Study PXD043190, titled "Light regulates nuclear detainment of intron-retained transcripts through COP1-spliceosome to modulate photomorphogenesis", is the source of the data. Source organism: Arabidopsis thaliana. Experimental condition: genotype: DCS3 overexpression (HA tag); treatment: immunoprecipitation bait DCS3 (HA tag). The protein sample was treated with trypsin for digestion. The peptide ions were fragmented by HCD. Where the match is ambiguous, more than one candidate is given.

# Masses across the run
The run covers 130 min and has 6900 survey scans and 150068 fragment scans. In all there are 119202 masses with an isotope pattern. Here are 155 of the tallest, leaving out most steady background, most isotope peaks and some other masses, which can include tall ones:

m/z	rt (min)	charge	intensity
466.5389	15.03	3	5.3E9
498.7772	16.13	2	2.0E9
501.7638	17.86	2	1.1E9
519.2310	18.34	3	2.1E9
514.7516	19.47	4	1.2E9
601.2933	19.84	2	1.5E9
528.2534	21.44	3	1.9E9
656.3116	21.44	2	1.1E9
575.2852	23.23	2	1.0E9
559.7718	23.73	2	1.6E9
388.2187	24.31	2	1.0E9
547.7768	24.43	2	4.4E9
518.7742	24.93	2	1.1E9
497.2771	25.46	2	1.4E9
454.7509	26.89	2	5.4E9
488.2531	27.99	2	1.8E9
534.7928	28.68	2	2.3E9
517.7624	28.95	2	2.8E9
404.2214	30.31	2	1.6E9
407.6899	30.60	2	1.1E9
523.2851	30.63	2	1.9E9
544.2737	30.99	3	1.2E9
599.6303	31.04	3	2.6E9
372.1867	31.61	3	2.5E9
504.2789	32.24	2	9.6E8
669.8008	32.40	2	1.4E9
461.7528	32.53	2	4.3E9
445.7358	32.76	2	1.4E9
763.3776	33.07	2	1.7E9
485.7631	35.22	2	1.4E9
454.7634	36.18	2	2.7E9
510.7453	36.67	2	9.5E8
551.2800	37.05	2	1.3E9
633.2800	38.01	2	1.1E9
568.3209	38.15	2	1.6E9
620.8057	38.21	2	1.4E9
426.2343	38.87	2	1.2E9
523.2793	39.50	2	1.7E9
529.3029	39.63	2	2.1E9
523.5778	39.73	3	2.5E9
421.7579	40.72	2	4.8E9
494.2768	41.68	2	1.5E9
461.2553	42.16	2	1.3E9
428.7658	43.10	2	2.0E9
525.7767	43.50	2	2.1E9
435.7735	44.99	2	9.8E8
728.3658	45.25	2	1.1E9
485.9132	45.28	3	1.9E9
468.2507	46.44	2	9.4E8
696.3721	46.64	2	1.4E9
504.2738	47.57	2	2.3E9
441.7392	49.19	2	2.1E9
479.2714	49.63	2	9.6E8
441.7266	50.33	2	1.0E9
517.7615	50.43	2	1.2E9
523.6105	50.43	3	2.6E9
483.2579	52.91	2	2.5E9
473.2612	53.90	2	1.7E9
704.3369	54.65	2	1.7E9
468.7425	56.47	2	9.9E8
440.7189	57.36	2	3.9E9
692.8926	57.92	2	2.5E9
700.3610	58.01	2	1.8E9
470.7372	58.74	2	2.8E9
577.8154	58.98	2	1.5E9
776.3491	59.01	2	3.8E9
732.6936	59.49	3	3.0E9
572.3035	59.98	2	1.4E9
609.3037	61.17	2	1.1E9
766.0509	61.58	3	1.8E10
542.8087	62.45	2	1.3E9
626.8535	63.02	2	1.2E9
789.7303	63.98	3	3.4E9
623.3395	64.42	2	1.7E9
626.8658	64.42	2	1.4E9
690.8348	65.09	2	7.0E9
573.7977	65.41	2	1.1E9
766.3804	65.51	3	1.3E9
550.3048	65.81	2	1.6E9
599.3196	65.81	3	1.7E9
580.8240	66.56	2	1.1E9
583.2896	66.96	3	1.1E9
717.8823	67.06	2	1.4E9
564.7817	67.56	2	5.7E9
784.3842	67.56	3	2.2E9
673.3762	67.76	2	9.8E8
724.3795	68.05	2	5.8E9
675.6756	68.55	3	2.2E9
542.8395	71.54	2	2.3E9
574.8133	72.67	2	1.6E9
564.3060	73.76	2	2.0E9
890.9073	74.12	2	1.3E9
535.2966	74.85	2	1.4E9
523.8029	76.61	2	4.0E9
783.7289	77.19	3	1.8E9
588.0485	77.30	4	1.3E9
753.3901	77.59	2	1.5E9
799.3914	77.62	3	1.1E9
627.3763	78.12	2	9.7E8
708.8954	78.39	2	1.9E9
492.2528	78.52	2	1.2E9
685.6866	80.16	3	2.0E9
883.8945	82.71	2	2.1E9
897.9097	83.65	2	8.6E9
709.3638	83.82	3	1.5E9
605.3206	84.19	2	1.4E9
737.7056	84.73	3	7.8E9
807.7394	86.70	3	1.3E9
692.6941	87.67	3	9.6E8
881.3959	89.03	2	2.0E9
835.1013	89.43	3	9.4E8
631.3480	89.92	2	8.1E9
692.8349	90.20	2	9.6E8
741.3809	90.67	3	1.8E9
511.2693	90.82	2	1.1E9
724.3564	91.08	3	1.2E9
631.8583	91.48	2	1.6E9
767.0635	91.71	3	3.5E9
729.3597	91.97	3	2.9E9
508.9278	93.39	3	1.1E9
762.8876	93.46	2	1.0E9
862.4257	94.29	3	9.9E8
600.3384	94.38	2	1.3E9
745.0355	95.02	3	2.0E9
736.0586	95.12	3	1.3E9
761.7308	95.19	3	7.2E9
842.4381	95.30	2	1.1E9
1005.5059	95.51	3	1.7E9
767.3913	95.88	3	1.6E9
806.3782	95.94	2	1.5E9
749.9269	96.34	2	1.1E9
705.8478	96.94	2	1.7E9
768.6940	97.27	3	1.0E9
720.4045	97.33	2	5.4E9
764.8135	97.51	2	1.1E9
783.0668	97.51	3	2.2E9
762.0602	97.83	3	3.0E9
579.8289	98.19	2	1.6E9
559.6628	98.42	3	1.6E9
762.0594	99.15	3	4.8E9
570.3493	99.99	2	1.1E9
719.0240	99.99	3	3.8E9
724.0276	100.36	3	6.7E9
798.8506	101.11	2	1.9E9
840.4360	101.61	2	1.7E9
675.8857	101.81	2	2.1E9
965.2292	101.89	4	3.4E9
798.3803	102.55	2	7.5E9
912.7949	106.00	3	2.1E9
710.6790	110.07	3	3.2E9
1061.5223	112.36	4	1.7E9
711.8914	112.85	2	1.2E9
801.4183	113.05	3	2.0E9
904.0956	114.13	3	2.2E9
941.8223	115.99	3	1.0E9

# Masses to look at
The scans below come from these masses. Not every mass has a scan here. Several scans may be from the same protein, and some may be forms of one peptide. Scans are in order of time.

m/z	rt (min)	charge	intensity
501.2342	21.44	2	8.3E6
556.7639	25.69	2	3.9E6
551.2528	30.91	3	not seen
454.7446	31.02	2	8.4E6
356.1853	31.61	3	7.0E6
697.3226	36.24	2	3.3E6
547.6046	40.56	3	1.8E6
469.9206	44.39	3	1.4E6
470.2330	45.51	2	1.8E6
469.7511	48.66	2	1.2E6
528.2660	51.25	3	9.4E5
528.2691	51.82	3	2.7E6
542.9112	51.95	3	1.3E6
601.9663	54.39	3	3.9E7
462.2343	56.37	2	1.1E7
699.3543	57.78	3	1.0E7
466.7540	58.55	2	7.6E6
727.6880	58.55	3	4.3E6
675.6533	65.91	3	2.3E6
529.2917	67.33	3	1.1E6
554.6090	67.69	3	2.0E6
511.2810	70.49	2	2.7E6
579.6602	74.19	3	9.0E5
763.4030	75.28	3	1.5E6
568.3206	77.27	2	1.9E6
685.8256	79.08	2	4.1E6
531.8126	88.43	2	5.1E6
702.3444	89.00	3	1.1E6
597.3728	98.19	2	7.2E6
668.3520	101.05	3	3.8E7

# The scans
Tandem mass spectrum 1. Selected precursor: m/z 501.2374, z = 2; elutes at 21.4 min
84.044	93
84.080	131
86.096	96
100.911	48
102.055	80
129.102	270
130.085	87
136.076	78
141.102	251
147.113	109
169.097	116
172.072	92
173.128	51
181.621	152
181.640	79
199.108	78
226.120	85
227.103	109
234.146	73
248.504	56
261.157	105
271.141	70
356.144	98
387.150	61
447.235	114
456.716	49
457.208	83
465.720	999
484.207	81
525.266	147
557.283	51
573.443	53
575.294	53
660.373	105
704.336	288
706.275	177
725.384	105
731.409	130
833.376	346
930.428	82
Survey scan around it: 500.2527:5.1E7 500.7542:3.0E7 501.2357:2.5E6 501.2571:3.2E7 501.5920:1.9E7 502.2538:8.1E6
Sequence: APEEQWNK
ID confidence: 99%
Other possibilities: none found
From: Uncharacterized protein (At2g21385, A0A654EUS8)
Assigned peaks: {"147.11": "y1", "261.16": "y2", "447.24": "y3", "575.29": "y4", "704.34": "y5", "833.38": "y6", "930.43": "y7", "465.72": "y7^2", "169.10": "b2", "129.10": "y1-H2O", "130.09": "y1-NH3", "557.28": "y4-H2O", "456.72": "y7-H2O^2", "457.21": "y7-NH3^2", "141.10": "a2", "199.11": "internal PE-CO", "227.10": "internal PE", "356.14": "internal PEE", "387.15": "internal EEQ", "484.21": "internal PEEQ", "84.04": "E-H2O immonium", "84.08": "K-NH3 immonium", "102.06": "E immonium"}

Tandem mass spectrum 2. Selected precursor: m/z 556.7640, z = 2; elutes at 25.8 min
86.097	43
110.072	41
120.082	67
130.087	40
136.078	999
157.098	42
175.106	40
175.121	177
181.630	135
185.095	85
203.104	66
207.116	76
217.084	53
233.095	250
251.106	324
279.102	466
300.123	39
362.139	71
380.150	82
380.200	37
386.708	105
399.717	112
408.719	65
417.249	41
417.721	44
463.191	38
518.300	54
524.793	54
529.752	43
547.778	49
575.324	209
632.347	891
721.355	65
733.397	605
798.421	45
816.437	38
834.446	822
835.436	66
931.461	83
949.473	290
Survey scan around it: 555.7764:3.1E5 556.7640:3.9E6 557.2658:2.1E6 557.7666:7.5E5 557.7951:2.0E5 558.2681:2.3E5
Sequence: YDTTGGTLER
ID confidence: 99%
Other possibilities: none found
From: Calmodulin-like protein 10 (CML10, P30187)
Assigned peaks: {"175.12": "y1", "417.25": "y3", "518.30": "y4", "575.32": "y5", "632.35": "y6", "733.40": "y7", "834.45": "y8", "417.72": "y8^2", "949.47": "y9", "279.10": "b2", "380.15": "b3", "816.44": "y8-H2O", "408.72": "y8-H2O^2", "931.46": "y9-H2O", "362.14": "b3-H2O", "463.19": "b4-H2O", "251.11": "a2", "185.10": "internal TT-H2O", "203.10": "internal TT", "217.08": "internal DT", "86.10": "L/I immonium", "136.08": "Y immonium"}

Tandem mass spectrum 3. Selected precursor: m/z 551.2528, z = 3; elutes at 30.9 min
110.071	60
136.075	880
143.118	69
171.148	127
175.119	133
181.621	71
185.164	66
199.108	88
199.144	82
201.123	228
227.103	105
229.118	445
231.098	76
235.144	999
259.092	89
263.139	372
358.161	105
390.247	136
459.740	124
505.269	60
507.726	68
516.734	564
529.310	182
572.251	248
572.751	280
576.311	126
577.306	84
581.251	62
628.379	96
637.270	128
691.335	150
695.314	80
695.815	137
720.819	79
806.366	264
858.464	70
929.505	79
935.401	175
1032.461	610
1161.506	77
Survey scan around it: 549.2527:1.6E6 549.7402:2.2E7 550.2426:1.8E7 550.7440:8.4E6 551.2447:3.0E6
Sequence: YVVEEPEDDADSKR
ID confidence: 99%
Other possibilities: none found
From: Uncharacterized protein At2g28360 (Q9SKN4)
Assigned peaks: {"175.12": "y1", "390.25": "y3", "505.27": "y4", "576.31": "y5", "691.34": "y6", "806.37": "y7", "935.40": "y8", "1032.46": "y9", "516.73": "y9^2", "1161.51": "y10", "581.25": "y10^2", "695.31": "y12^2", "263.14": "b2", "507.73": "y9-H2O^2", "572.25": "y10-H2O^2", "637.27": "y11-NH3^2", "235.14": "a2", "171.15": "internal VV-CO", "199.11": "internal EP-CO", "199.14": "internal VV", "201.12": "internal VE-CO", "227.10": "internal EP", "229.12": "internal VE", "231.10": "internal EE-CO", "259.09": "internal EE", "358.16": "internal VEE", "136.08": "Y immonium", "572.75": "y10-H2O^2 isotope"}
Probable co-eluting peptide: ATATEVPSAVR/2 at m/z 551.30, with y5 529.31, y6 628.38, y8 858.46, y9 929.51

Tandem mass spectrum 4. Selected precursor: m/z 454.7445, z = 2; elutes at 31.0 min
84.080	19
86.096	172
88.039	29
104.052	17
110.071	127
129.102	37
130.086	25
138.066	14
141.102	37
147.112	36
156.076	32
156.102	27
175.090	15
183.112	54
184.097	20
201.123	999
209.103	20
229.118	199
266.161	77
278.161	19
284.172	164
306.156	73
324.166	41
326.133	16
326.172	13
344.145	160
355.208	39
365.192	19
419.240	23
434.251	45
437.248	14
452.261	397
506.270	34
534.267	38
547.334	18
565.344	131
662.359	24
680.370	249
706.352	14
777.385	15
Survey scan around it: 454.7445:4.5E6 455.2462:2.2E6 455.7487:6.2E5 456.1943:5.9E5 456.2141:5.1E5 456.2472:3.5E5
Sequence: DLDLPAHK
ID confidence: 99%
Other possibilities: none found
From: Protein ROOT HAIR DEFECTIVE 3 (RHD3, P93042) (or a close relative)
Assigned peaks: {"147.11": "y1", "284.17": "y2", "355.21": "y3", "452.26": "y4", "565.34": "y5", "680.37": "y6", "229.12": "b2", "344.15": "b3", "129.10": "y1-H2O", "130.09": "y1-NH3", "266.16": "y2-H2O", "434.25": "y4-H2O", "662.36": "y6-H2O", "326.13": "b3-H2O", "88.04": "a1", "201.12": "a2", "209.10": "internal AH", "306.16": "internal PAH", "326.17": "internal DLP", "419.24": "internal LPAH", "84.08": "K-NH3 immonium", "86.10": "L/I immonium", "110.07": "H immonium"}

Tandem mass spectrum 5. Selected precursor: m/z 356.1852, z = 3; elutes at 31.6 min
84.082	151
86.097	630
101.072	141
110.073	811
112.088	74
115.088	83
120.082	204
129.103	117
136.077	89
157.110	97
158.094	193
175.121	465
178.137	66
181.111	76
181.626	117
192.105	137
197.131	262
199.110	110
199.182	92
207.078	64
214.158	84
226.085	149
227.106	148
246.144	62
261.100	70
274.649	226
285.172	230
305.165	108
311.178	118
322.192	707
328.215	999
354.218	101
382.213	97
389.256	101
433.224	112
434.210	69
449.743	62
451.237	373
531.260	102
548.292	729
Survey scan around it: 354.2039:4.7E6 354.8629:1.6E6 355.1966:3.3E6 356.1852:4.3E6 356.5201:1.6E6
Sequence: QRYAPEFR
ID confidence: 60%
Other possibilities: something else (prob. 40%)
Assigned peaks: {"175.12": "y1", "322.19": "y2", "451.24": "y3", "548.29": "y4", "274.65": "y4^2", "285.17": "b2", "157.11": "y1-H2O", "158.09": "y1-NH3", "305.17": "y2-NH3", "433.22": "y3-H2O", "434.21": "y3-NH3", "531.26": "y4-NH3", "101.07": "a1", "199.11": "internal PE-CO", "227.11": "internal PE", "112.09": "R-NH3 immonium", "120.08": "F immonium", "136.08": "Y immonium"}

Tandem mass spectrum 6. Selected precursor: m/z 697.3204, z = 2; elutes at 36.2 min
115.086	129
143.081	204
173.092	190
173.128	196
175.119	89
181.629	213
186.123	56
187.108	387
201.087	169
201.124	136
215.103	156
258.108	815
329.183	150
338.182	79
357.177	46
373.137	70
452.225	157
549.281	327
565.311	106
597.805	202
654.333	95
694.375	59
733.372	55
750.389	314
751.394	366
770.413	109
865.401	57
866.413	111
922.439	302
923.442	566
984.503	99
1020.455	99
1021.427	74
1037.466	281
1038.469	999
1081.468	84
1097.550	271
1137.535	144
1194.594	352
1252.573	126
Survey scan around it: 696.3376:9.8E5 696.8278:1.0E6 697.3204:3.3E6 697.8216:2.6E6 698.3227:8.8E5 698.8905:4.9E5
Sequence: AADVDGDGQINYR
ID confidence: 99%
Other possibilities: none found
From: Calmodulin-like protein 10 (CML10, P30187)
Assigned peaks: {"175.12": "y1", "338.18": "y2", "452.23": "y3", "565.31": "y4", "750.39": "y6", "922.44": "y8", "1037.47": "y9", "143.08": "b2", "258.11": "b3", "357.18": "b4", "115.09": "a2", "329.18": "a4", "187.11": "internal DV-CO", "215.10": "internal DV"}

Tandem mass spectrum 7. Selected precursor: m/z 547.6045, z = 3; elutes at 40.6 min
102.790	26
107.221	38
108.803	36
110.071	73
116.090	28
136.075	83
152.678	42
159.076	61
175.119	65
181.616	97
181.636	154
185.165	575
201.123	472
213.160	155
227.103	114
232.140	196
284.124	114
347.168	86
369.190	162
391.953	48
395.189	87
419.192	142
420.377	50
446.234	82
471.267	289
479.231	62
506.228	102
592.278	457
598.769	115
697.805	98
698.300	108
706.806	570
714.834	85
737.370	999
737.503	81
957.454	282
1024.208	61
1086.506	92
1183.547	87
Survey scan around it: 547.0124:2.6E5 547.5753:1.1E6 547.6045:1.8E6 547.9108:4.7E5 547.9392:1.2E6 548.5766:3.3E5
Sequence: LVTGSPEGYPGHVDGR
ID confidence: 99%
Other possibilities: none found
From: At1g23880/T23E23_8 (At1g23880, Q8S9K1)
Assigned peaks: {"175.12": "y1", "232.14": "y2", "347.17": "y3", "446.23": "y4", "737.37": "y7", "369.19": "y7^2", "957.45": "y9", "479.23": "y9^2", "1086.51": "y10", "1183.55": "y11", "592.28": "y11^2", "714.83": "y14^2", "213.16": "b2", "185.17": "a2", "159.08": "internal TG", "201.12": "internal VT", "227.10": "internal PE", "284.12": "internal PEG", "110.07": "H immonium", "136.08": "Y immonium"}

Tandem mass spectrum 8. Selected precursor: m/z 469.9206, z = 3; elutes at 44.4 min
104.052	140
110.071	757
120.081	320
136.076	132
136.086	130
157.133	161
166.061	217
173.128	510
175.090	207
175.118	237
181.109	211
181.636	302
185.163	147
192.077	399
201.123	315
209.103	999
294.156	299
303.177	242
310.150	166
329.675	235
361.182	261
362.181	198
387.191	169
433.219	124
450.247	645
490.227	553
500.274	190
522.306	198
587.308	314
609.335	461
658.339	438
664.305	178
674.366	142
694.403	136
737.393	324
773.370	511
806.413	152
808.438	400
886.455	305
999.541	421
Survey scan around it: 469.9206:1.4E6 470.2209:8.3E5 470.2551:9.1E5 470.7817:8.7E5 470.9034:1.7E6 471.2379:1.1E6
Sequence: AHTVLLDAHFQR
ID confidence: 99%
Other possibilities: none found
From: Exocyst complex component EXO84B (EXO84B, Q9LTB0)
Assigned peaks: {"175.12": "y1", "303.18": "y2", "450.25": "y3", "587.31": "y4", "294.16": "y4^2", "658.34": "y5", "329.68": "y5^2", "773.37": "y6", "387.19": "y6^2", "886.46": "y7", "999.54": "y8", "500.27": "y8^2", "209.10": "b2", "310.15": "b3", "522.31": "b5", "433.22": "y3-NH3", "181.11": "a2", "173.13": "internal TV-CO", "201.12": "internal TV", "110.07": "H immonium", "120.08": "F immonium"}

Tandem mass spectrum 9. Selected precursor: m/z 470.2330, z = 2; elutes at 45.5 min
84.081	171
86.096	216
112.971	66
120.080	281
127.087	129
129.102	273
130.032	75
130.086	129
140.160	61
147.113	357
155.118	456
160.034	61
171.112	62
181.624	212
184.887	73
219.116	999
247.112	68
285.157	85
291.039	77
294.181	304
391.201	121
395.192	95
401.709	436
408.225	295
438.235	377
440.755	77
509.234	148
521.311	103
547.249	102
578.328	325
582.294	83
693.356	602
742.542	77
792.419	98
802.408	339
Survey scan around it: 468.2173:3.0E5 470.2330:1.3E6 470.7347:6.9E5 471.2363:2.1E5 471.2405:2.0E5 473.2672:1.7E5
Sequence: M[Oxidation]VDGLNFK
ID confidence: 99%
Other possibilities: none found
From: hypothetical protein (At3g18430, A0A654FDQ5)
Assigned peaks: {"147.11": "y1", "294.18": "y2", "408.23": "y3", "521.31": "y4", "578.33": "y5", "693.36": "y6", "792.42": "y7", "247.11": "b2", "129.10": "y1-H2O", "130.09": "y1-NH3", "391.20": "y3-NH3", "219.12": "a2", "438.24": "precursor-CH4SO^2", "171.11": "internal GL", "285.16": "internal GLN", "84.08": "K-NH3 immonium", "86.10": "L/I immonium", "120.08": "F immonium"}

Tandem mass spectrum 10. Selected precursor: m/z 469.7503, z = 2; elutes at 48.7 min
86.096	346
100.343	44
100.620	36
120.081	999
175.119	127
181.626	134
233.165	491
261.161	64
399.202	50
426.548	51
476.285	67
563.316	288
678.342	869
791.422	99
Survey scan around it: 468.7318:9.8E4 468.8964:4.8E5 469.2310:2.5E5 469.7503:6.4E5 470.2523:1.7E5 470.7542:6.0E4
Sequence: FLDSTSLR
ID confidence: 95%
Other possibilities: none found
From: Uncharacterized protein At5g60170 (At5g60170, Q0WQI8)
Assigned peaks: {"175.12": "y1", "476.29": "y4", "563.32": "y5", "678.34": "y6", "791.42": "y7", "261.16": "b2", "233.17": "a2", "86.10": "L/I immonium", "120.08": "F immonium"}

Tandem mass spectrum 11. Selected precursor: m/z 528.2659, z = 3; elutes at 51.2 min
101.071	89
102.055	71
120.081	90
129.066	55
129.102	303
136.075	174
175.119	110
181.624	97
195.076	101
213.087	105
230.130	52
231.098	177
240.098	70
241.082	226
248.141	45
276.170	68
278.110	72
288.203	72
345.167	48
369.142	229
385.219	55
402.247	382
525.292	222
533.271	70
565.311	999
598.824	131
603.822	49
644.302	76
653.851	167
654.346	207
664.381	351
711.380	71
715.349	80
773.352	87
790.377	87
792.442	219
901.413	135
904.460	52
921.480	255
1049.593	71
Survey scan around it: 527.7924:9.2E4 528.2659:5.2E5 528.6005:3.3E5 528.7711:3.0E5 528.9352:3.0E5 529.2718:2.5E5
Sequence: EEQFKEQVYNLR
ID confidence: 99%
Other possibilities: none found
From: Protein ROOT HAIR DEFECTIVE 3 (RHD3, P93042)
Assigned peaks: {"175.12": "y1", "288.20": "y2", "402.25": "y3", "565.31": "y4", "664.38": "y5", "792.44": "y6", "921.48": "y7", "525.29": "y8^2", "598.82": "y9^2", "385.22": "y3-NH3", "904.46": "y7-NH3", "653.85": "y10-H2O^2", "654.35": "y10-NH3^2", "241.08": "b2-H2O", "369.14": "b3-H2O", "644.30": "b5-H2O", "773.35": "b6-H2O", "901.41": "b7-H2O", "102.06": "a1", "231.10": "a2", "276.17": "internal FK", "533.27": "internal EQFK", "101.07": "Q immonium", "120.08": "F immonium", "136.08": "Y immonium"}

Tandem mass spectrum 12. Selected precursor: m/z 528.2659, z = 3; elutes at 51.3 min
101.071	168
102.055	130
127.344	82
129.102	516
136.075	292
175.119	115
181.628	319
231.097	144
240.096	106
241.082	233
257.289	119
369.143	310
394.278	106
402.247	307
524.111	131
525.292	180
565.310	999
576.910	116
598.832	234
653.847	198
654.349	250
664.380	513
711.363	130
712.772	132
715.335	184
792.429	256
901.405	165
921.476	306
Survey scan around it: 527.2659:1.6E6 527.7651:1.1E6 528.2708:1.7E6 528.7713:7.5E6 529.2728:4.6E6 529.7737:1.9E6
The same precursor as scan 11 and at about the same time. Shared peaks include that scan's y1, y3, y4, y5, y7, y8^2 and y9^2.
Sequence: EEQFKEQVYNLR
ID confidence: 99%
Other possibilities: none found
From: Protein ROOT HAIR DEFECTIVE 3 (RHD3, P93042)
Assigned peaks: {"175.12": "y1", "402.25": "y3", "565.31": "y4", "664.38": "y5", "921.48": "y7", "525.29": "y8^2", "598.83": "y9^2", "653.85": "y10-H2O^2", "654.35": "y10-NH3^2", "241.08": "b2-H2O", "369.14": "b3-H2O", "901.41": "b7-H2O", "102.06": "a1", "231.10": "a2", "101.07": "Q immonium", "136.08": "Y immonium"}

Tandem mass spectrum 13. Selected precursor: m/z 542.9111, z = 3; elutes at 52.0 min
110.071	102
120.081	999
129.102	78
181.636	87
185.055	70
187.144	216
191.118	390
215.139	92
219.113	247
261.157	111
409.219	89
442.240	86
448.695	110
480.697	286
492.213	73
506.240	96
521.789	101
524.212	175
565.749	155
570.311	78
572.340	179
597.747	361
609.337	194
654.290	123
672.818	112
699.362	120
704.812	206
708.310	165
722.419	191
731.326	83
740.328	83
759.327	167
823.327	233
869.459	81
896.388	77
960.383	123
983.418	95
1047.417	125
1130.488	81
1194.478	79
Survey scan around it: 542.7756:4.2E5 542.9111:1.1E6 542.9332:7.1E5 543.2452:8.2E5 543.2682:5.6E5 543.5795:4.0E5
Sequence: FATIFSHDSDSM[Oxidation]PR
ID confidence: 99%
Other possibilities: none found
From: Protein ROOT HAIR DEFECTIVE 3 (RHD3, P93042)
Assigned peaks: {"506.24": "y4", "823.33": "y7", "960.38": "y8", "480.70": "y8^2", "1047.42": "y9", "524.21": "y9^2", "1194.48": "y10", "597.75": "y10^2", "654.29": "y11^2", "704.81": "y12^2", "740.33": "y13^2", "219.11": "b2", "442.24": "y4-CH4SO", "759.33": "y7-CH4SO", "896.39": "y8-CH4SO", "448.70": "y8-CH4SO^2", "983.42": "y9-CH4SO", "492.21": "y9-CH4SO^2", "1130.49": "y10-CH4SO", "565.75": "y10-CH4SO^2", "672.82": "y12-CH4SO^2", "731.33": "y13-H2O^2", "191.12": "a2", "187.14": "internal TI-CO", "215.14": "internal TI", "110.07": "H immonium", "120.08": "F immonium"}

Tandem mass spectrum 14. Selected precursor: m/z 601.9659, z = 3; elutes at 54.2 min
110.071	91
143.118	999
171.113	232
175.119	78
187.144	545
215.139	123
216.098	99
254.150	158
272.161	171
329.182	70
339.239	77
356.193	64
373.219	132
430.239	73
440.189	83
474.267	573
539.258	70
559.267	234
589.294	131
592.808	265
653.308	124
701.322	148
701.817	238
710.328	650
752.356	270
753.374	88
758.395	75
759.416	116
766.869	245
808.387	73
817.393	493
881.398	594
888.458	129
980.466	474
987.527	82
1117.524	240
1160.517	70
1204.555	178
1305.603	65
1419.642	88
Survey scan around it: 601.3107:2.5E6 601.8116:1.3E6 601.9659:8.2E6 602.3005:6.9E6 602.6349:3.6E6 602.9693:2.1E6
Sequence: not identified

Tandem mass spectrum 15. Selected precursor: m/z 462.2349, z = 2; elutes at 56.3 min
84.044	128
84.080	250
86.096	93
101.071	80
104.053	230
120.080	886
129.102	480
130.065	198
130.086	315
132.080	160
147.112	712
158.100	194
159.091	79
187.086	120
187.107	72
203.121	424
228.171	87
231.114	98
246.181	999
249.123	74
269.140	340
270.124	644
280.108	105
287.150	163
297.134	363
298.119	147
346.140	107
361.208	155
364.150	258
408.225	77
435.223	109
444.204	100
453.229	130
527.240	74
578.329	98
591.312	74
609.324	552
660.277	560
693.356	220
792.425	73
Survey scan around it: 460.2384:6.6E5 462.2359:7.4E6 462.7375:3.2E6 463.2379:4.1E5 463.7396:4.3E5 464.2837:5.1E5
Compared with scan 9, the neutral mass is about 16.00 Da lighter. Shared peaks include scan 9's y1, y3, y5, y6 and y7. Moved by the same mass: that scan's b2 to 231.11.
Sequence: MVDGLNFK
ID confidence: 99%
Other possibilities: none found
From: hypothetical protein (At3g18430, A0A654FDQ5)
Assigned peaks: {"147.11": "y1", "408.23": "y3", "578.33": "y5", "693.36": "y6", "792.43": "y7", "231.11": "b2", "346.14": "b3", "129.10": "y1-H2O", "130.09": "y1-NH3", "203.12": "a2", "453.23": "precursor-H2O^2", "84.08": "K-NH3 immonium", "86.10": "L/I immonium", "104.05": "M immonium", "120.08": "F immonium"}

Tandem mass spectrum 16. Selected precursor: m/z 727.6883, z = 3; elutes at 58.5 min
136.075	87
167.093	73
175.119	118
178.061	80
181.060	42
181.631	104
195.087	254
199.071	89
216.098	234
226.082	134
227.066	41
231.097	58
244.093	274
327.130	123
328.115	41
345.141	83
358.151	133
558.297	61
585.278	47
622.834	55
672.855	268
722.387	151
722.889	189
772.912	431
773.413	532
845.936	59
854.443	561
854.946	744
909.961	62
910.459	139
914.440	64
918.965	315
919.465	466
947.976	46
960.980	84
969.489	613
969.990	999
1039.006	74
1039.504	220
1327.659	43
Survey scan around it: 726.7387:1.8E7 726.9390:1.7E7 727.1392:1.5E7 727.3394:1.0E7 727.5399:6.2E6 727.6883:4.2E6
Sequence: NETEYTVTQAISAQEANRR
ID confidence: 99%
Other possibilities: none found
From: Protein ROOT HAIR DEFECTIVE 3 (RHD3, P93042)
Assigned peaks: {"175.12": "y1", "558.30": "y10^2", "672.86": "y12^2", "722.39": "y13^2", "772.91": "y14^2", "854.44": "y15^2", "918.97": "y16^2", "969.49": "y17^2", "244.09": "b2", "345.14": "b3", "914.44": "y8-NH3", "845.94": "y15-NH3^2", "909.96": "y16-H2O^2", "910.46": "y16-NH3^2", "960.98": "y17-NH3^2", "226.08": "b2-H2O", "227.07": "b2-NH3", "327.13": "b3-H2O", "328.12": "b3-NH3", "216.10": "a2", "231.10": "internal ET", "136.08": "Y immonium", "722.89": "y13^2 isotope", "773.41": "y14^2 isotope", "854.95": "y15^2 isotope", "919.47": "y16^2 isotope", "969.99": "y17^2 isotope"}

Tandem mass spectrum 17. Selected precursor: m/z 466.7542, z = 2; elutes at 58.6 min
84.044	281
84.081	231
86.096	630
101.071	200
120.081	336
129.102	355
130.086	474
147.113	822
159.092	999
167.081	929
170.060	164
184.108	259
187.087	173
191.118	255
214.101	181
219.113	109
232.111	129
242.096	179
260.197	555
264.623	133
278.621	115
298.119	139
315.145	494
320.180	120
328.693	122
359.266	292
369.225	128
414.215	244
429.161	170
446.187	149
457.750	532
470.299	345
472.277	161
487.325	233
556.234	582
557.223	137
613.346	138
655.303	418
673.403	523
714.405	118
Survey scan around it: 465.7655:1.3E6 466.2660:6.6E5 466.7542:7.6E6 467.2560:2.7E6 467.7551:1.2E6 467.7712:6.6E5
Sequence: QMWQVIK
ID confidence: 98%
Other possibilities: none found
From: Protein ROOT HAIR DEFECTIVE 3 (RHD3, P93042)
Assigned peaks: {"147.11": "y1", "260.20": "y2", "359.27": "y3", "487.33": "y4", "673.40": "y5", "446.19": "b3", "129.10": "y1-H2O", "130.09": "y1-NH3", "470.30": "y4-NH3", "328.69": "y5-NH3^2", "242.10": "b2-H2O", "429.16": "b3-NH3", "556.23": "b4-H2O", "557.22": "b4-NH3", "655.30": "b5-H2O", "101.07": "a1", "232.11": "a2", "457.75": "precursor-H2O^2", "315.15": "internal WQ", "414.22": "internal WQV", "84.04": "Q-NH3 immonium", "84.08": "K-NH3 immonium", "86.10": "L/I immonium", "159.09": "W immonium"}

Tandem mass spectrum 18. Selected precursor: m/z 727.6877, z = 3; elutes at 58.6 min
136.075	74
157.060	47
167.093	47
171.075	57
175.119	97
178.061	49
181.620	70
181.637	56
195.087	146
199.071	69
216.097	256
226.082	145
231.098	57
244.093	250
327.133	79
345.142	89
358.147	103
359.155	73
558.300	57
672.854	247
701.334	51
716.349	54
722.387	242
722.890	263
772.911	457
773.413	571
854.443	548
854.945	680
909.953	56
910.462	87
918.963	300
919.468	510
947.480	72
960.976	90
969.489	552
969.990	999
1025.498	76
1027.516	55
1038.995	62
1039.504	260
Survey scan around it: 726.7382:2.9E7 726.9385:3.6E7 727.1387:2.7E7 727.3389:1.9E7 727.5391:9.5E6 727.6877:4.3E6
The same precursor as scan 16 and at about the same time. Shared peaks include scan 16's y1, y10^2, y12^2, y13^2, y14^2, y15^2, y16^2 and y17^2.
Sequence: NETEYTVTQAISAQEANRR
ID confidence: 99%
Other possibilities: none found
From: Protein ROOT HAIR DEFECTIVE 3 (RHD3, P93042)
Assigned peaks: {"175.12": "y1", "558.30": "y10^2", "672.85": "y12^2", "722.39": "y13^2", "772.91": "y14^2", "854.44": "y15^2", "918.96": "y16^2", "969.49": "y17^2", "244.09": "b2", "345.14": "b3", "909.95": "y16-H2O^2", "960.98": "y17-NH3^2", "1025.50": "y18-NH3^2", "226.08": "b2-H2O", "327.13": "b3-H2O", "216.10": "a2", "231.10": "internal ET", "136.08": "Y immonium", "722.89": "y13^2 isotope", "773.41": "y14^2 isotope", "854.95": "y15^2 isotope", "910.46": "y16-H2O^2 isotope", "919.47": "y16^2 isotope", "969.99": "y17^2 isotope"}

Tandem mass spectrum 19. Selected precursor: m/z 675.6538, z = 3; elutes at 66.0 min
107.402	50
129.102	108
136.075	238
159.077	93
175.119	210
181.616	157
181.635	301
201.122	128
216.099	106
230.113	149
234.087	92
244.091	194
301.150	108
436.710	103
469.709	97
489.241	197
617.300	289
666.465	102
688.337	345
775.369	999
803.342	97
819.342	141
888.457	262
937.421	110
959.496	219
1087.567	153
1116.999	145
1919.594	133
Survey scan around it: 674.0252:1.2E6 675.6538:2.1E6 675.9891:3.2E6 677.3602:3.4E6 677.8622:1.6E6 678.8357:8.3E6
Sequence: NETEYTVTQAISAQEANR
ID confidence: 99%
Other possibilities: none found
From: Protein ROOT HAIR DEFECTIVE 3 (RHD3, P93042)
Assigned peaks: {"175.12": "y1", "489.24": "y4", "617.30": "y5", "688.34": "y6", "775.37": "y7", "888.46": "y8", "959.50": "y9", "244.09": "b2", "216.10": "a2", "159.08": "internal SA", "201.12": "internal TV", "230.11": "internal TQ", "301.15": "internal TQA", "136.08": "Y immonium"}

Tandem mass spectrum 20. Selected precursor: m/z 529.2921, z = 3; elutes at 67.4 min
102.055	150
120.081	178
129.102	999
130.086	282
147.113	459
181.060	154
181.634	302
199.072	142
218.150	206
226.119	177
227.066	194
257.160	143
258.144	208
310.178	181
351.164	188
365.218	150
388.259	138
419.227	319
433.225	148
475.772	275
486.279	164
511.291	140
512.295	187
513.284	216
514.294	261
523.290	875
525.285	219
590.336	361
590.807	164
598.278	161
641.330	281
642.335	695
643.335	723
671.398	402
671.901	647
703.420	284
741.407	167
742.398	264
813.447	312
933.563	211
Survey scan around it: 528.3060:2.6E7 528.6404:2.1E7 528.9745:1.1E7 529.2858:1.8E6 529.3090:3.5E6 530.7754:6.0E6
Sequence: EDKDKPGLLAMLQK
ID confidence: 90%
Other possibilities: none found
From: Uncharacterized protein (At2g21385, A0A654EUS8)
Assigned peaks: {"147.11": "y1", "388.26": "y3", "590.34": "y5", "703.42": "y6", "671.40": "y12^2", "486.28": "y13^3", "129.10": "y1-H2O", "130.09": "y1-NH3", "257.16": "y2-H2O", "258.14": "y2-NH3", "227.07": "b2-H2O", "598.28": "b5-H2O", "433.23": "b8-H2O^2", "525.29": "b10-H2O^2", "590.81": "b11-H2O^2", "102.06": "a1", "523.29": "precursor-H2O^3", "671.90": "y12^2 isotope"}

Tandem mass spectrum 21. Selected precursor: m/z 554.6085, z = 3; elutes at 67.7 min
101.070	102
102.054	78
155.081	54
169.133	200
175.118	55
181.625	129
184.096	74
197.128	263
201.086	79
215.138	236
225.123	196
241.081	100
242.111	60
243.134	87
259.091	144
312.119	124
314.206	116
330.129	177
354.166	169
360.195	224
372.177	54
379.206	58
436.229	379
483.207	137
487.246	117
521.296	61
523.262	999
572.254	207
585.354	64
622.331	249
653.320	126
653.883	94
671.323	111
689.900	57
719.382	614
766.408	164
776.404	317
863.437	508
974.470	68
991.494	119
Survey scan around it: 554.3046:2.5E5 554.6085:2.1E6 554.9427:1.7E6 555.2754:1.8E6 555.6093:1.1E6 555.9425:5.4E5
Sequence: ELEEAVQSGPVSGFGR
ID confidence: 99%
Other possibilities: none found
From: Protein ROOT HAIR DEFECTIVE 3 (RHD3, P93042)
Assigned peaks: {"175.12": "y1", "379.21": "y3", "436.23": "y4", "523.26": "y5", "622.33": "y6", "719.38": "y7", "360.20": "y7^2", "776.40": "y8", "863.44": "y9", "991.49": "y10", "243.13": "b2", "372.18": "b3", "572.25": "b5", "671.32": "b6", "974.47": "y10-NH3", "487.25": "y10-H2O^2", "225.12": "b2-H2O", "354.17": "b3-H2O", "483.21": "b4-H2O", "102.05": "a1", "215.14": "a2", "155.08": "internal GP", "169.13": "internal PV-CO", "197.13": "internal PV", "201.09": "internal EA", "241.08": "internal EE-H2O", "242.11": "internal SGP", "259.09": "internal EE", "312.12": "internal EEA-H2O", "330.13": "internal EEA", "101.07": "Q immonium"}

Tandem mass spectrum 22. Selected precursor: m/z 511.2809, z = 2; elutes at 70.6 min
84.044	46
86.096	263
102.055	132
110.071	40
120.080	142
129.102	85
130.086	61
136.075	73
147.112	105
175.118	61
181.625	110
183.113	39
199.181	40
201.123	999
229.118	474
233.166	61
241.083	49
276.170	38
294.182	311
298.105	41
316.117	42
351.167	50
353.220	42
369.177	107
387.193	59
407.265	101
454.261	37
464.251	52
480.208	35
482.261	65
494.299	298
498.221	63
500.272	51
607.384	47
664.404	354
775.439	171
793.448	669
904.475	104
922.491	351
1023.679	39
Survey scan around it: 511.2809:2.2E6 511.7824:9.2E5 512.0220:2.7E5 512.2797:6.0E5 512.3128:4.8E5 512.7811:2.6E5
Sequence: VEEGLSLFK
ID confidence: 99%
Other possibilities: none found
From: Exocyst complex component EXO84B (EXO84B, Q9LTB0)
Assigned peaks: {"147.11": "y1", "294.18": "y2", "407.27": "y3", "494.30": "y4", "607.38": "y5", "664.40": "y6", "793.45": "y7", "922.49": "y8", "229.12": "b2", "129.10": "y1-H2O", "130.09": "y1-NH3", "276.17": "y2-H2O", "775.44": "y7-H2O", "904.48": "y8-H2O", "201.12": "a2", "298.11": "internal EEG-H2O", "316.12": "internal EEG", "84.04": "E-H2O immonium", "86.10": "L/I immonium", "102.06": "E immonium", "120.08": "F immonium"}

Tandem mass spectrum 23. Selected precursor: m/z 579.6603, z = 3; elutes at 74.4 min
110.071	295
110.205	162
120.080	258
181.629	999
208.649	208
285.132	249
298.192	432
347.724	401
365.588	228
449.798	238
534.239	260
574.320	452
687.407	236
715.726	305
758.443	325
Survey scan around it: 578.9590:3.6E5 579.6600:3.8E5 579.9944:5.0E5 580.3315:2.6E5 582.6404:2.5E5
Sequence: HFKPIVEQALEANLK
ID confidence: 90%
Other possibilities: none found
From: Exocyst complex component EXO84B (EXO84B, Q9LTB0)
Assigned peaks: {"574.32": "y5", "687.41": "y6", "758.44": "y7", "285.13": "b2", "110.07": "H immonium", "120.08": "F immonium"}

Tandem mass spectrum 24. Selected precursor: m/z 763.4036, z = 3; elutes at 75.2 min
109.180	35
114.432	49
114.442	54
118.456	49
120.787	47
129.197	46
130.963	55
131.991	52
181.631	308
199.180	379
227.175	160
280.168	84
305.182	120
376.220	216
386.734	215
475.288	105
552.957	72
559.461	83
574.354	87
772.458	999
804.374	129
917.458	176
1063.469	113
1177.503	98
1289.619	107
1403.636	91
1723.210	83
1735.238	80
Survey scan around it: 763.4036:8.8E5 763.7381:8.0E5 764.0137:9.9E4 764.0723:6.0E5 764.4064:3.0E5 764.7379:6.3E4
Sequence: ILSSDKDSALSGDNLPTVVATGK
ID confidence: 90%
Other possibilities: none found
From: Uncharacterized protein At2g28360 (Q9SKN4)
Assigned peaks: {"305.18": "y3", "376.22": "y4", "475.29": "y5", "574.35": "y6", "772.46": "y8", "386.73": "y8^2", "227.18": "b2", "917.46": "b9", "1289.62": "b13", "199.18": "a2"}

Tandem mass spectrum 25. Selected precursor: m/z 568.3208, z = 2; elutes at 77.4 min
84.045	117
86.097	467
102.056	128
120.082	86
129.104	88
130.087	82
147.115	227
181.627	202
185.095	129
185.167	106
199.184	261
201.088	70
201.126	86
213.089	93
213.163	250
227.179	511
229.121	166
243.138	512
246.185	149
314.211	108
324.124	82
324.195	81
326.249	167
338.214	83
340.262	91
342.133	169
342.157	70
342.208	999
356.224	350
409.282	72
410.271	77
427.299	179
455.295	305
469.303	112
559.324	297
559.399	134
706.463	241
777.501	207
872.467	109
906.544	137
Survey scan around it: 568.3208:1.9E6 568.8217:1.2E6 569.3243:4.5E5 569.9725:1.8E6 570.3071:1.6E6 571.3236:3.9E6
Sequence: QTEAFSLLVK
ID confidence: 99%
Other possibilities: none found
From: Exocyst complex component EXO84B (EXO84B, Q9LTB0)
Assigned peaks: {"147.12": "y1", "246.19": "y2", "706.46": "y6", "777.50": "y7", "906.54": "y8", "129.10": "y1-H2O", "130.09": "y1-NH3", "213.09": "b2-NH3", "342.13": "b3-NH3", "872.47": "b8-H2O", "559.32": "precursor-H2O^2", "314.21": "internal SLL", "326.25": "internal LLV", "84.05": "E-H2O immonium", "86.10": "L/I immonium", "102.06": "E immonium", "120.08": "F immonium"}

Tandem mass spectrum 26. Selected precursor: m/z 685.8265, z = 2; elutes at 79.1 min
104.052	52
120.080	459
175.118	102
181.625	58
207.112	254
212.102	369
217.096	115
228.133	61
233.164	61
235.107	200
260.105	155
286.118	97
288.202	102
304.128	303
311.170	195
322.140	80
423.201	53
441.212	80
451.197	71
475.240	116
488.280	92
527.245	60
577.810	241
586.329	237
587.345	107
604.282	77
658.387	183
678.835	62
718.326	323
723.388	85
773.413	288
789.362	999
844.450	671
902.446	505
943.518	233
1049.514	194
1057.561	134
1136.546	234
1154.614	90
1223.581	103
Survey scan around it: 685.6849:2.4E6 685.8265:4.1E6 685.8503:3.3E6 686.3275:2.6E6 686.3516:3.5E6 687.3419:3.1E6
Sequence: FSSFIANENWR
ID confidence: 99%
Other possibilities: none found
From: Protein ROOT HAIR DEFECTIVE 3 (RHD3, P93042)
Assigned peaks: {"175.12": "y1", "475.24": "y3", "604.28": "y4", "718.33": "y5", "789.36": "y6", "902.45": "y7", "1049.51": "y8", "1136.55": "y9", "1223.58": "y10", "235.11": "b2", "322.14": "b3", "217.10": "b2-H2O", "304.13": "b3-H2O", "451.20": "b4-H2O", "207.11": "a2", "120.08": "F immonium"}
Probable co-eluting peptide: TDPNVADAVAELR/2 at m/z 685.85, with y2 288.20, y4 488.28, b5 527.25, y5 587.35, y6 658.39, y7 773.41, y8 844.45, y9 943.52, y10 1057.56, y11 1154.61

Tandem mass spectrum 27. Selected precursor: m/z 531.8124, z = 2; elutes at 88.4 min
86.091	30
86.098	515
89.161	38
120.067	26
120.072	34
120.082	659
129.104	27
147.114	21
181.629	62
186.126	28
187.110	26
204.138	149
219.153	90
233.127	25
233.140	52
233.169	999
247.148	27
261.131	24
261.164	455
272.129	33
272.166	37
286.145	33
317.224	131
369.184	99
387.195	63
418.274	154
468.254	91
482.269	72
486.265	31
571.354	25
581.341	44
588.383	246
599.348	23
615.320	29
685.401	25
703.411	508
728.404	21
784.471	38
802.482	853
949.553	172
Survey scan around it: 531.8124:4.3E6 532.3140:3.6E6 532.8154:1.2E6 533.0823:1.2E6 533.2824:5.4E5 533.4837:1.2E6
Sequence: LFVDGLTIGK
ID confidence: 99%
Other possibilities: none found
From: Uncharacterized protein (At2g21385, A0A654EUS8)
Assigned peaks: {"147.11": "y1", "204.14": "y2", "317.22": "y3", "418.27": "y4", "588.38": "y6", "703.41": "y7", "802.48": "y8", "949.55": "y9", "261.16": "b2", "129.10": "y1-H2O", "186.13": "y2-H2O", "187.11": "y2-NH3", "571.35": "y6-NH3", "685.40": "y7-H2O", "784.47": "y8-H2O", "728.40": "b7-H2O", "233.17": "a2", "219.15": "internal FV-CO", "247.15": "internal FV", "272.13": "internal VDG", "272.17": "internal GLT", "286.15": "internal DGL", "387.20": "internal DGLT", "86.10": "L/I immonium", "120.08": "F immonium"}

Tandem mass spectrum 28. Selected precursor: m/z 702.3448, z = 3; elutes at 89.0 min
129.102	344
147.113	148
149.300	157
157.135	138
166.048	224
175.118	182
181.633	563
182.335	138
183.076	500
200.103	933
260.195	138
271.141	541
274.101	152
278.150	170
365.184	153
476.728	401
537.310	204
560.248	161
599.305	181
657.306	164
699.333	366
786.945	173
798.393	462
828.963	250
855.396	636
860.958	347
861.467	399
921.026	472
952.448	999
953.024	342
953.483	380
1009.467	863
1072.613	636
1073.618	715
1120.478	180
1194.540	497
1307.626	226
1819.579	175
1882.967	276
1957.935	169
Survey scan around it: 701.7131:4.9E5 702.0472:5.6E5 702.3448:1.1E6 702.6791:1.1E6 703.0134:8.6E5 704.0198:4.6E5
Sequence: AQAEIDAVLGQGPPTYESMK
ID confidence: 99%
Other possibilities: none found
From: Cytochrome P450 97B3, chloroplastic (CYP97B3, O23365)
Assigned peaks: {"147.11": "y1", "278.15": "y2", "365.18": "y3", "855.40": "y7", "952.45": "y8", "476.73": "y8^2", "1009.47": "y9", "1194.54": "y11", "1307.63": "y12", "953.48": "y18^2", "200.10": "b2", "271.14": "b3", "699.33": "b7", "798.39": "b8", "129.10": "y1-H2O", "1120.48": "y10-NH3", "183.08": "b2-NH3"}

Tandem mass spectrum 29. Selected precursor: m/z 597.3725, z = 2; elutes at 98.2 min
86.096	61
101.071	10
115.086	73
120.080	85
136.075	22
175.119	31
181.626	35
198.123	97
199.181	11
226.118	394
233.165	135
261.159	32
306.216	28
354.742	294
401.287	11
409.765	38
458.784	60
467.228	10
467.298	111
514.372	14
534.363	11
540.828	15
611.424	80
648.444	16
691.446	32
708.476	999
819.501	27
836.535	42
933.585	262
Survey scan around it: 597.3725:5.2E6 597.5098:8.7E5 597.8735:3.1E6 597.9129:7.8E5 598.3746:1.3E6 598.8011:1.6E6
Sequence: LFPQPPLLIR
ID confidence: 99%
Other possibilities: none found
From: Cytochrome P450 97B3, chloroplastic (CYP97B3, O23365)
Assigned peaks: {"175.12": "y1", "401.29": "y3", "514.37": "y4", "611.42": "y5", "306.22": "y5^2", "708.48": "y6", "354.74": "y6^2", "836.54": "y7", "933.59": "y8", "467.30": "y8^2", "540.83": "y9^2", "261.16": "b2", "691.45": "y6-NH3", "819.50": "y7-NH3", "458.78": "y8-NH3^2", "233.17": "a2", "198.12": "internal PQ-CO", "226.12": "internal PQ", "534.36": "internal PPLLI", "86.10": "L/I immonium", "101.07": "Q immonium", "120.08": "F immonium"}

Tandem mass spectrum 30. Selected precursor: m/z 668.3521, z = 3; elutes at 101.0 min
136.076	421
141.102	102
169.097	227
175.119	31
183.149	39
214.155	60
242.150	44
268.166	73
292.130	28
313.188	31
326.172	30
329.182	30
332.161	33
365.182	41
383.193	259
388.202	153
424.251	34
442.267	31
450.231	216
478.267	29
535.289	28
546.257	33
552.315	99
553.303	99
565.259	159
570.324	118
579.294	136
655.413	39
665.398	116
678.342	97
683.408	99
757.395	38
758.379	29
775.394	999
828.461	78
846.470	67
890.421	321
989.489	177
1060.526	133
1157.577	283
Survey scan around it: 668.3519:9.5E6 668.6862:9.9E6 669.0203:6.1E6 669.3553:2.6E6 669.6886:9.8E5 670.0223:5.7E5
Sequence: QISALGIYPAVDPLDSTSR
ID confidence: 75%
Other possibilities: something else (prob. 25%)
Assigned peaks: {"175.12": "y1", "450.23": "y4", "565.26": "y5", "678.34": "y6", "775.39": "y7", "388.20": "y7^2", "890.42": "y8", "989.49": "y9", "1060.53": "y10", "1157.58": "y11", "579.29": "y11^2", "242.15": "b2", "329.18": "b3", "570.32": "b6", "683.41": "b7", "846.47": "b8", "383.19": "b4-NH3", "552.32": "b6-H2O", "553.30": "b6-NH3", "665.40": "b7-H2O", "828.46": "b8-H2O", "214.16": "a2", "655.41": "a7", "141.10": "internal PA-CO", "169.10": "internal PA", "268.17": "internal PAV", "326.17": "internal DPL", "332.16": "internal YPA", "136.08": "Y immonium"}

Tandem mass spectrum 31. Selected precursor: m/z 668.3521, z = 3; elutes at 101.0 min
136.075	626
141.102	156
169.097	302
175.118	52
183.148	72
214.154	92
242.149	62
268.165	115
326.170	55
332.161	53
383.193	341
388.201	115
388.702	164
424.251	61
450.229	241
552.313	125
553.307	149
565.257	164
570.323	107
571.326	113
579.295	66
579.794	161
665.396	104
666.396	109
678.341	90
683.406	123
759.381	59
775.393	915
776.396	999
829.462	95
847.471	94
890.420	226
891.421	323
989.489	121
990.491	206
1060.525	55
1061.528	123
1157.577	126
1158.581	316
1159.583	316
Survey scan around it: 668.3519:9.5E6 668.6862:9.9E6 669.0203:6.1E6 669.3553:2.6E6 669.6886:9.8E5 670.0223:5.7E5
Sequence: QISALGIYPAVDPLDSTSR
ID confidence: 75%
Other possibilities: something else (prob. 25%)
Assigned peaks: {"175.12": "y1", "450.23": "y4", "565.26": "y5", "678.34": "y6", "775.39": "y7", "388.20": "y7^2", "890.42": "y8", "989.49": "y9", "1060.53": "y10", "1157.58": "y11", "579.30": "y11^2", "242.15": "b2", "570.32": "b6", "683.41": "b7", "383.19": "b4-NH3", "552.31": "b6-H2O", "665.40": "b7-H2O", "214.15": "a2", "141.10": "internal PA-CO", "169.10": "internal PA", "268.17": "internal PAV", "326.17": "internal DPL", "332.16": "internal YPA", "136.08": "Y immonium"}

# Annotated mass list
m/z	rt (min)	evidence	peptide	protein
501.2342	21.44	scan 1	APEEQWNK	Uncharacterized protein (A0A654EUS8)
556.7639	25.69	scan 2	YDTTGGTLER	CML10
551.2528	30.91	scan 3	YVVEEPEDDADSKR	Uncharacterized protein At2g28360 (Q9SKN4)
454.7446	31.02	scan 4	DLDLPAHK	RHD3 (or a close relative)
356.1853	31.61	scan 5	QRYAPEFR (uncertain)	-
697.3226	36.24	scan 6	AADVDGDGQINYR	CML10
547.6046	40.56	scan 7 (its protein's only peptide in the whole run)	LVTGSPEGYPGHVDGR	At1g23880/T23E23_8 (Q8S9K1) (rests on one peptide)
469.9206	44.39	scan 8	AHTVLLDAHFQR	EXO84B
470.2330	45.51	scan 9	M[Oxidation]VDGLNFK	hypothetical protein (A0A654FDQ5)
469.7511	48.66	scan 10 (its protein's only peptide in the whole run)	FLDSTSLR	Uncharacterized protein At5g60170 (Q0WQI8) (rests on one peptide)
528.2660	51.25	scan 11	EEQFKEQVYNLR	RHD3
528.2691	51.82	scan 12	EEQFKEQVYNLR	RHD3
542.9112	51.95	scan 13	FATIFSHDSDSM[Oxidation]PR	RHD3
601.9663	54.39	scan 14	unknown	-
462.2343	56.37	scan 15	MVDGLNFK	hypothetical protein (A0A654FDQ5)
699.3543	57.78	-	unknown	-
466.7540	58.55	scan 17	QMWQVIK	RHD3
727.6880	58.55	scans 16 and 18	NETEYTVTQAISAQEANRR	RHD3
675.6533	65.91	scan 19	NETEYTVTQAISAQEANR	RHD3
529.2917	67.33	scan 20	EDKDKPGLLAMLQK	Uncharacterized protein (A0A654EUS8)
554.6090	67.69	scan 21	ELEEAVQSGPVSGFGR	RHD3
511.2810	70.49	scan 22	VEEGLSLFK	EXO84B
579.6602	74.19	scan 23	HFKPIVEQALEANLK	EXO84B
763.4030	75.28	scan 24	ILSSDKDSALSGDNLPTVVATGK	Uncharacterized protein At2g28360 (Q9SKN4)
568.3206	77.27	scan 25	QTEAFSLLVK	EXO84B
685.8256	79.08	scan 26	FSSFIANENWR	RHD3
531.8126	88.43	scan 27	LFVDGLTIGK	Uncharacterized protein (A0A654EUS8)
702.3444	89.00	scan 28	AQAEIDAVLGQGPPTYESMK	CYP97B3
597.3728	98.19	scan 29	LFPQPPLLIR	CYP97B3
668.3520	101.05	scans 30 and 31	QISALGIYPAVDPLDSTSR (uncertain)	-

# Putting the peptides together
- Scans 1, 20 and 27: 3 peptides of Uncharacterized protein (At2g21385, A0A654EUS8). These scans cover residues 212-225 and 260-277 of its 330 residues.
- Scans 2 and 6: 2 peptides of Calmodulin-like protein 10 (CML10, P30187). These scans cover residues 125-137 and 154-163 of its 191 residues.
- Scans 3 and 24: 2 peptides of Uncharacterized protein At2g28360 (Q9SKN4). These scans cover residues 112-125 and 464-486 of its 826 residues.
- Scans 4, 11, 12, 13, 16, 17, 18, 19, 21 and 26: 8 peptides of Protein ROOT HAIR DEFECTIVE 3 (RHD3, P93042). These scans cover residues 222-233, 264-270, 274-281, 297-323, 547-560 and 654-672 of its 802 residues. 1 of the peptides could also come from a close relative.
- Scans 8, 22, 23 and 25: 4 peptides of Exocyst complex component EXO84B (EXO84B, Q9LTB0). These scans cover residues 20-28, 236-247, 306-315 and 359-373 of its 752 residues.
- Scans 28 and 29: 2 peptides of Cytochrome P450 97B3, chloroplastic (CYP97B3, O23365). These scans cover residues 385-404 and 419-428 of its 580 residues.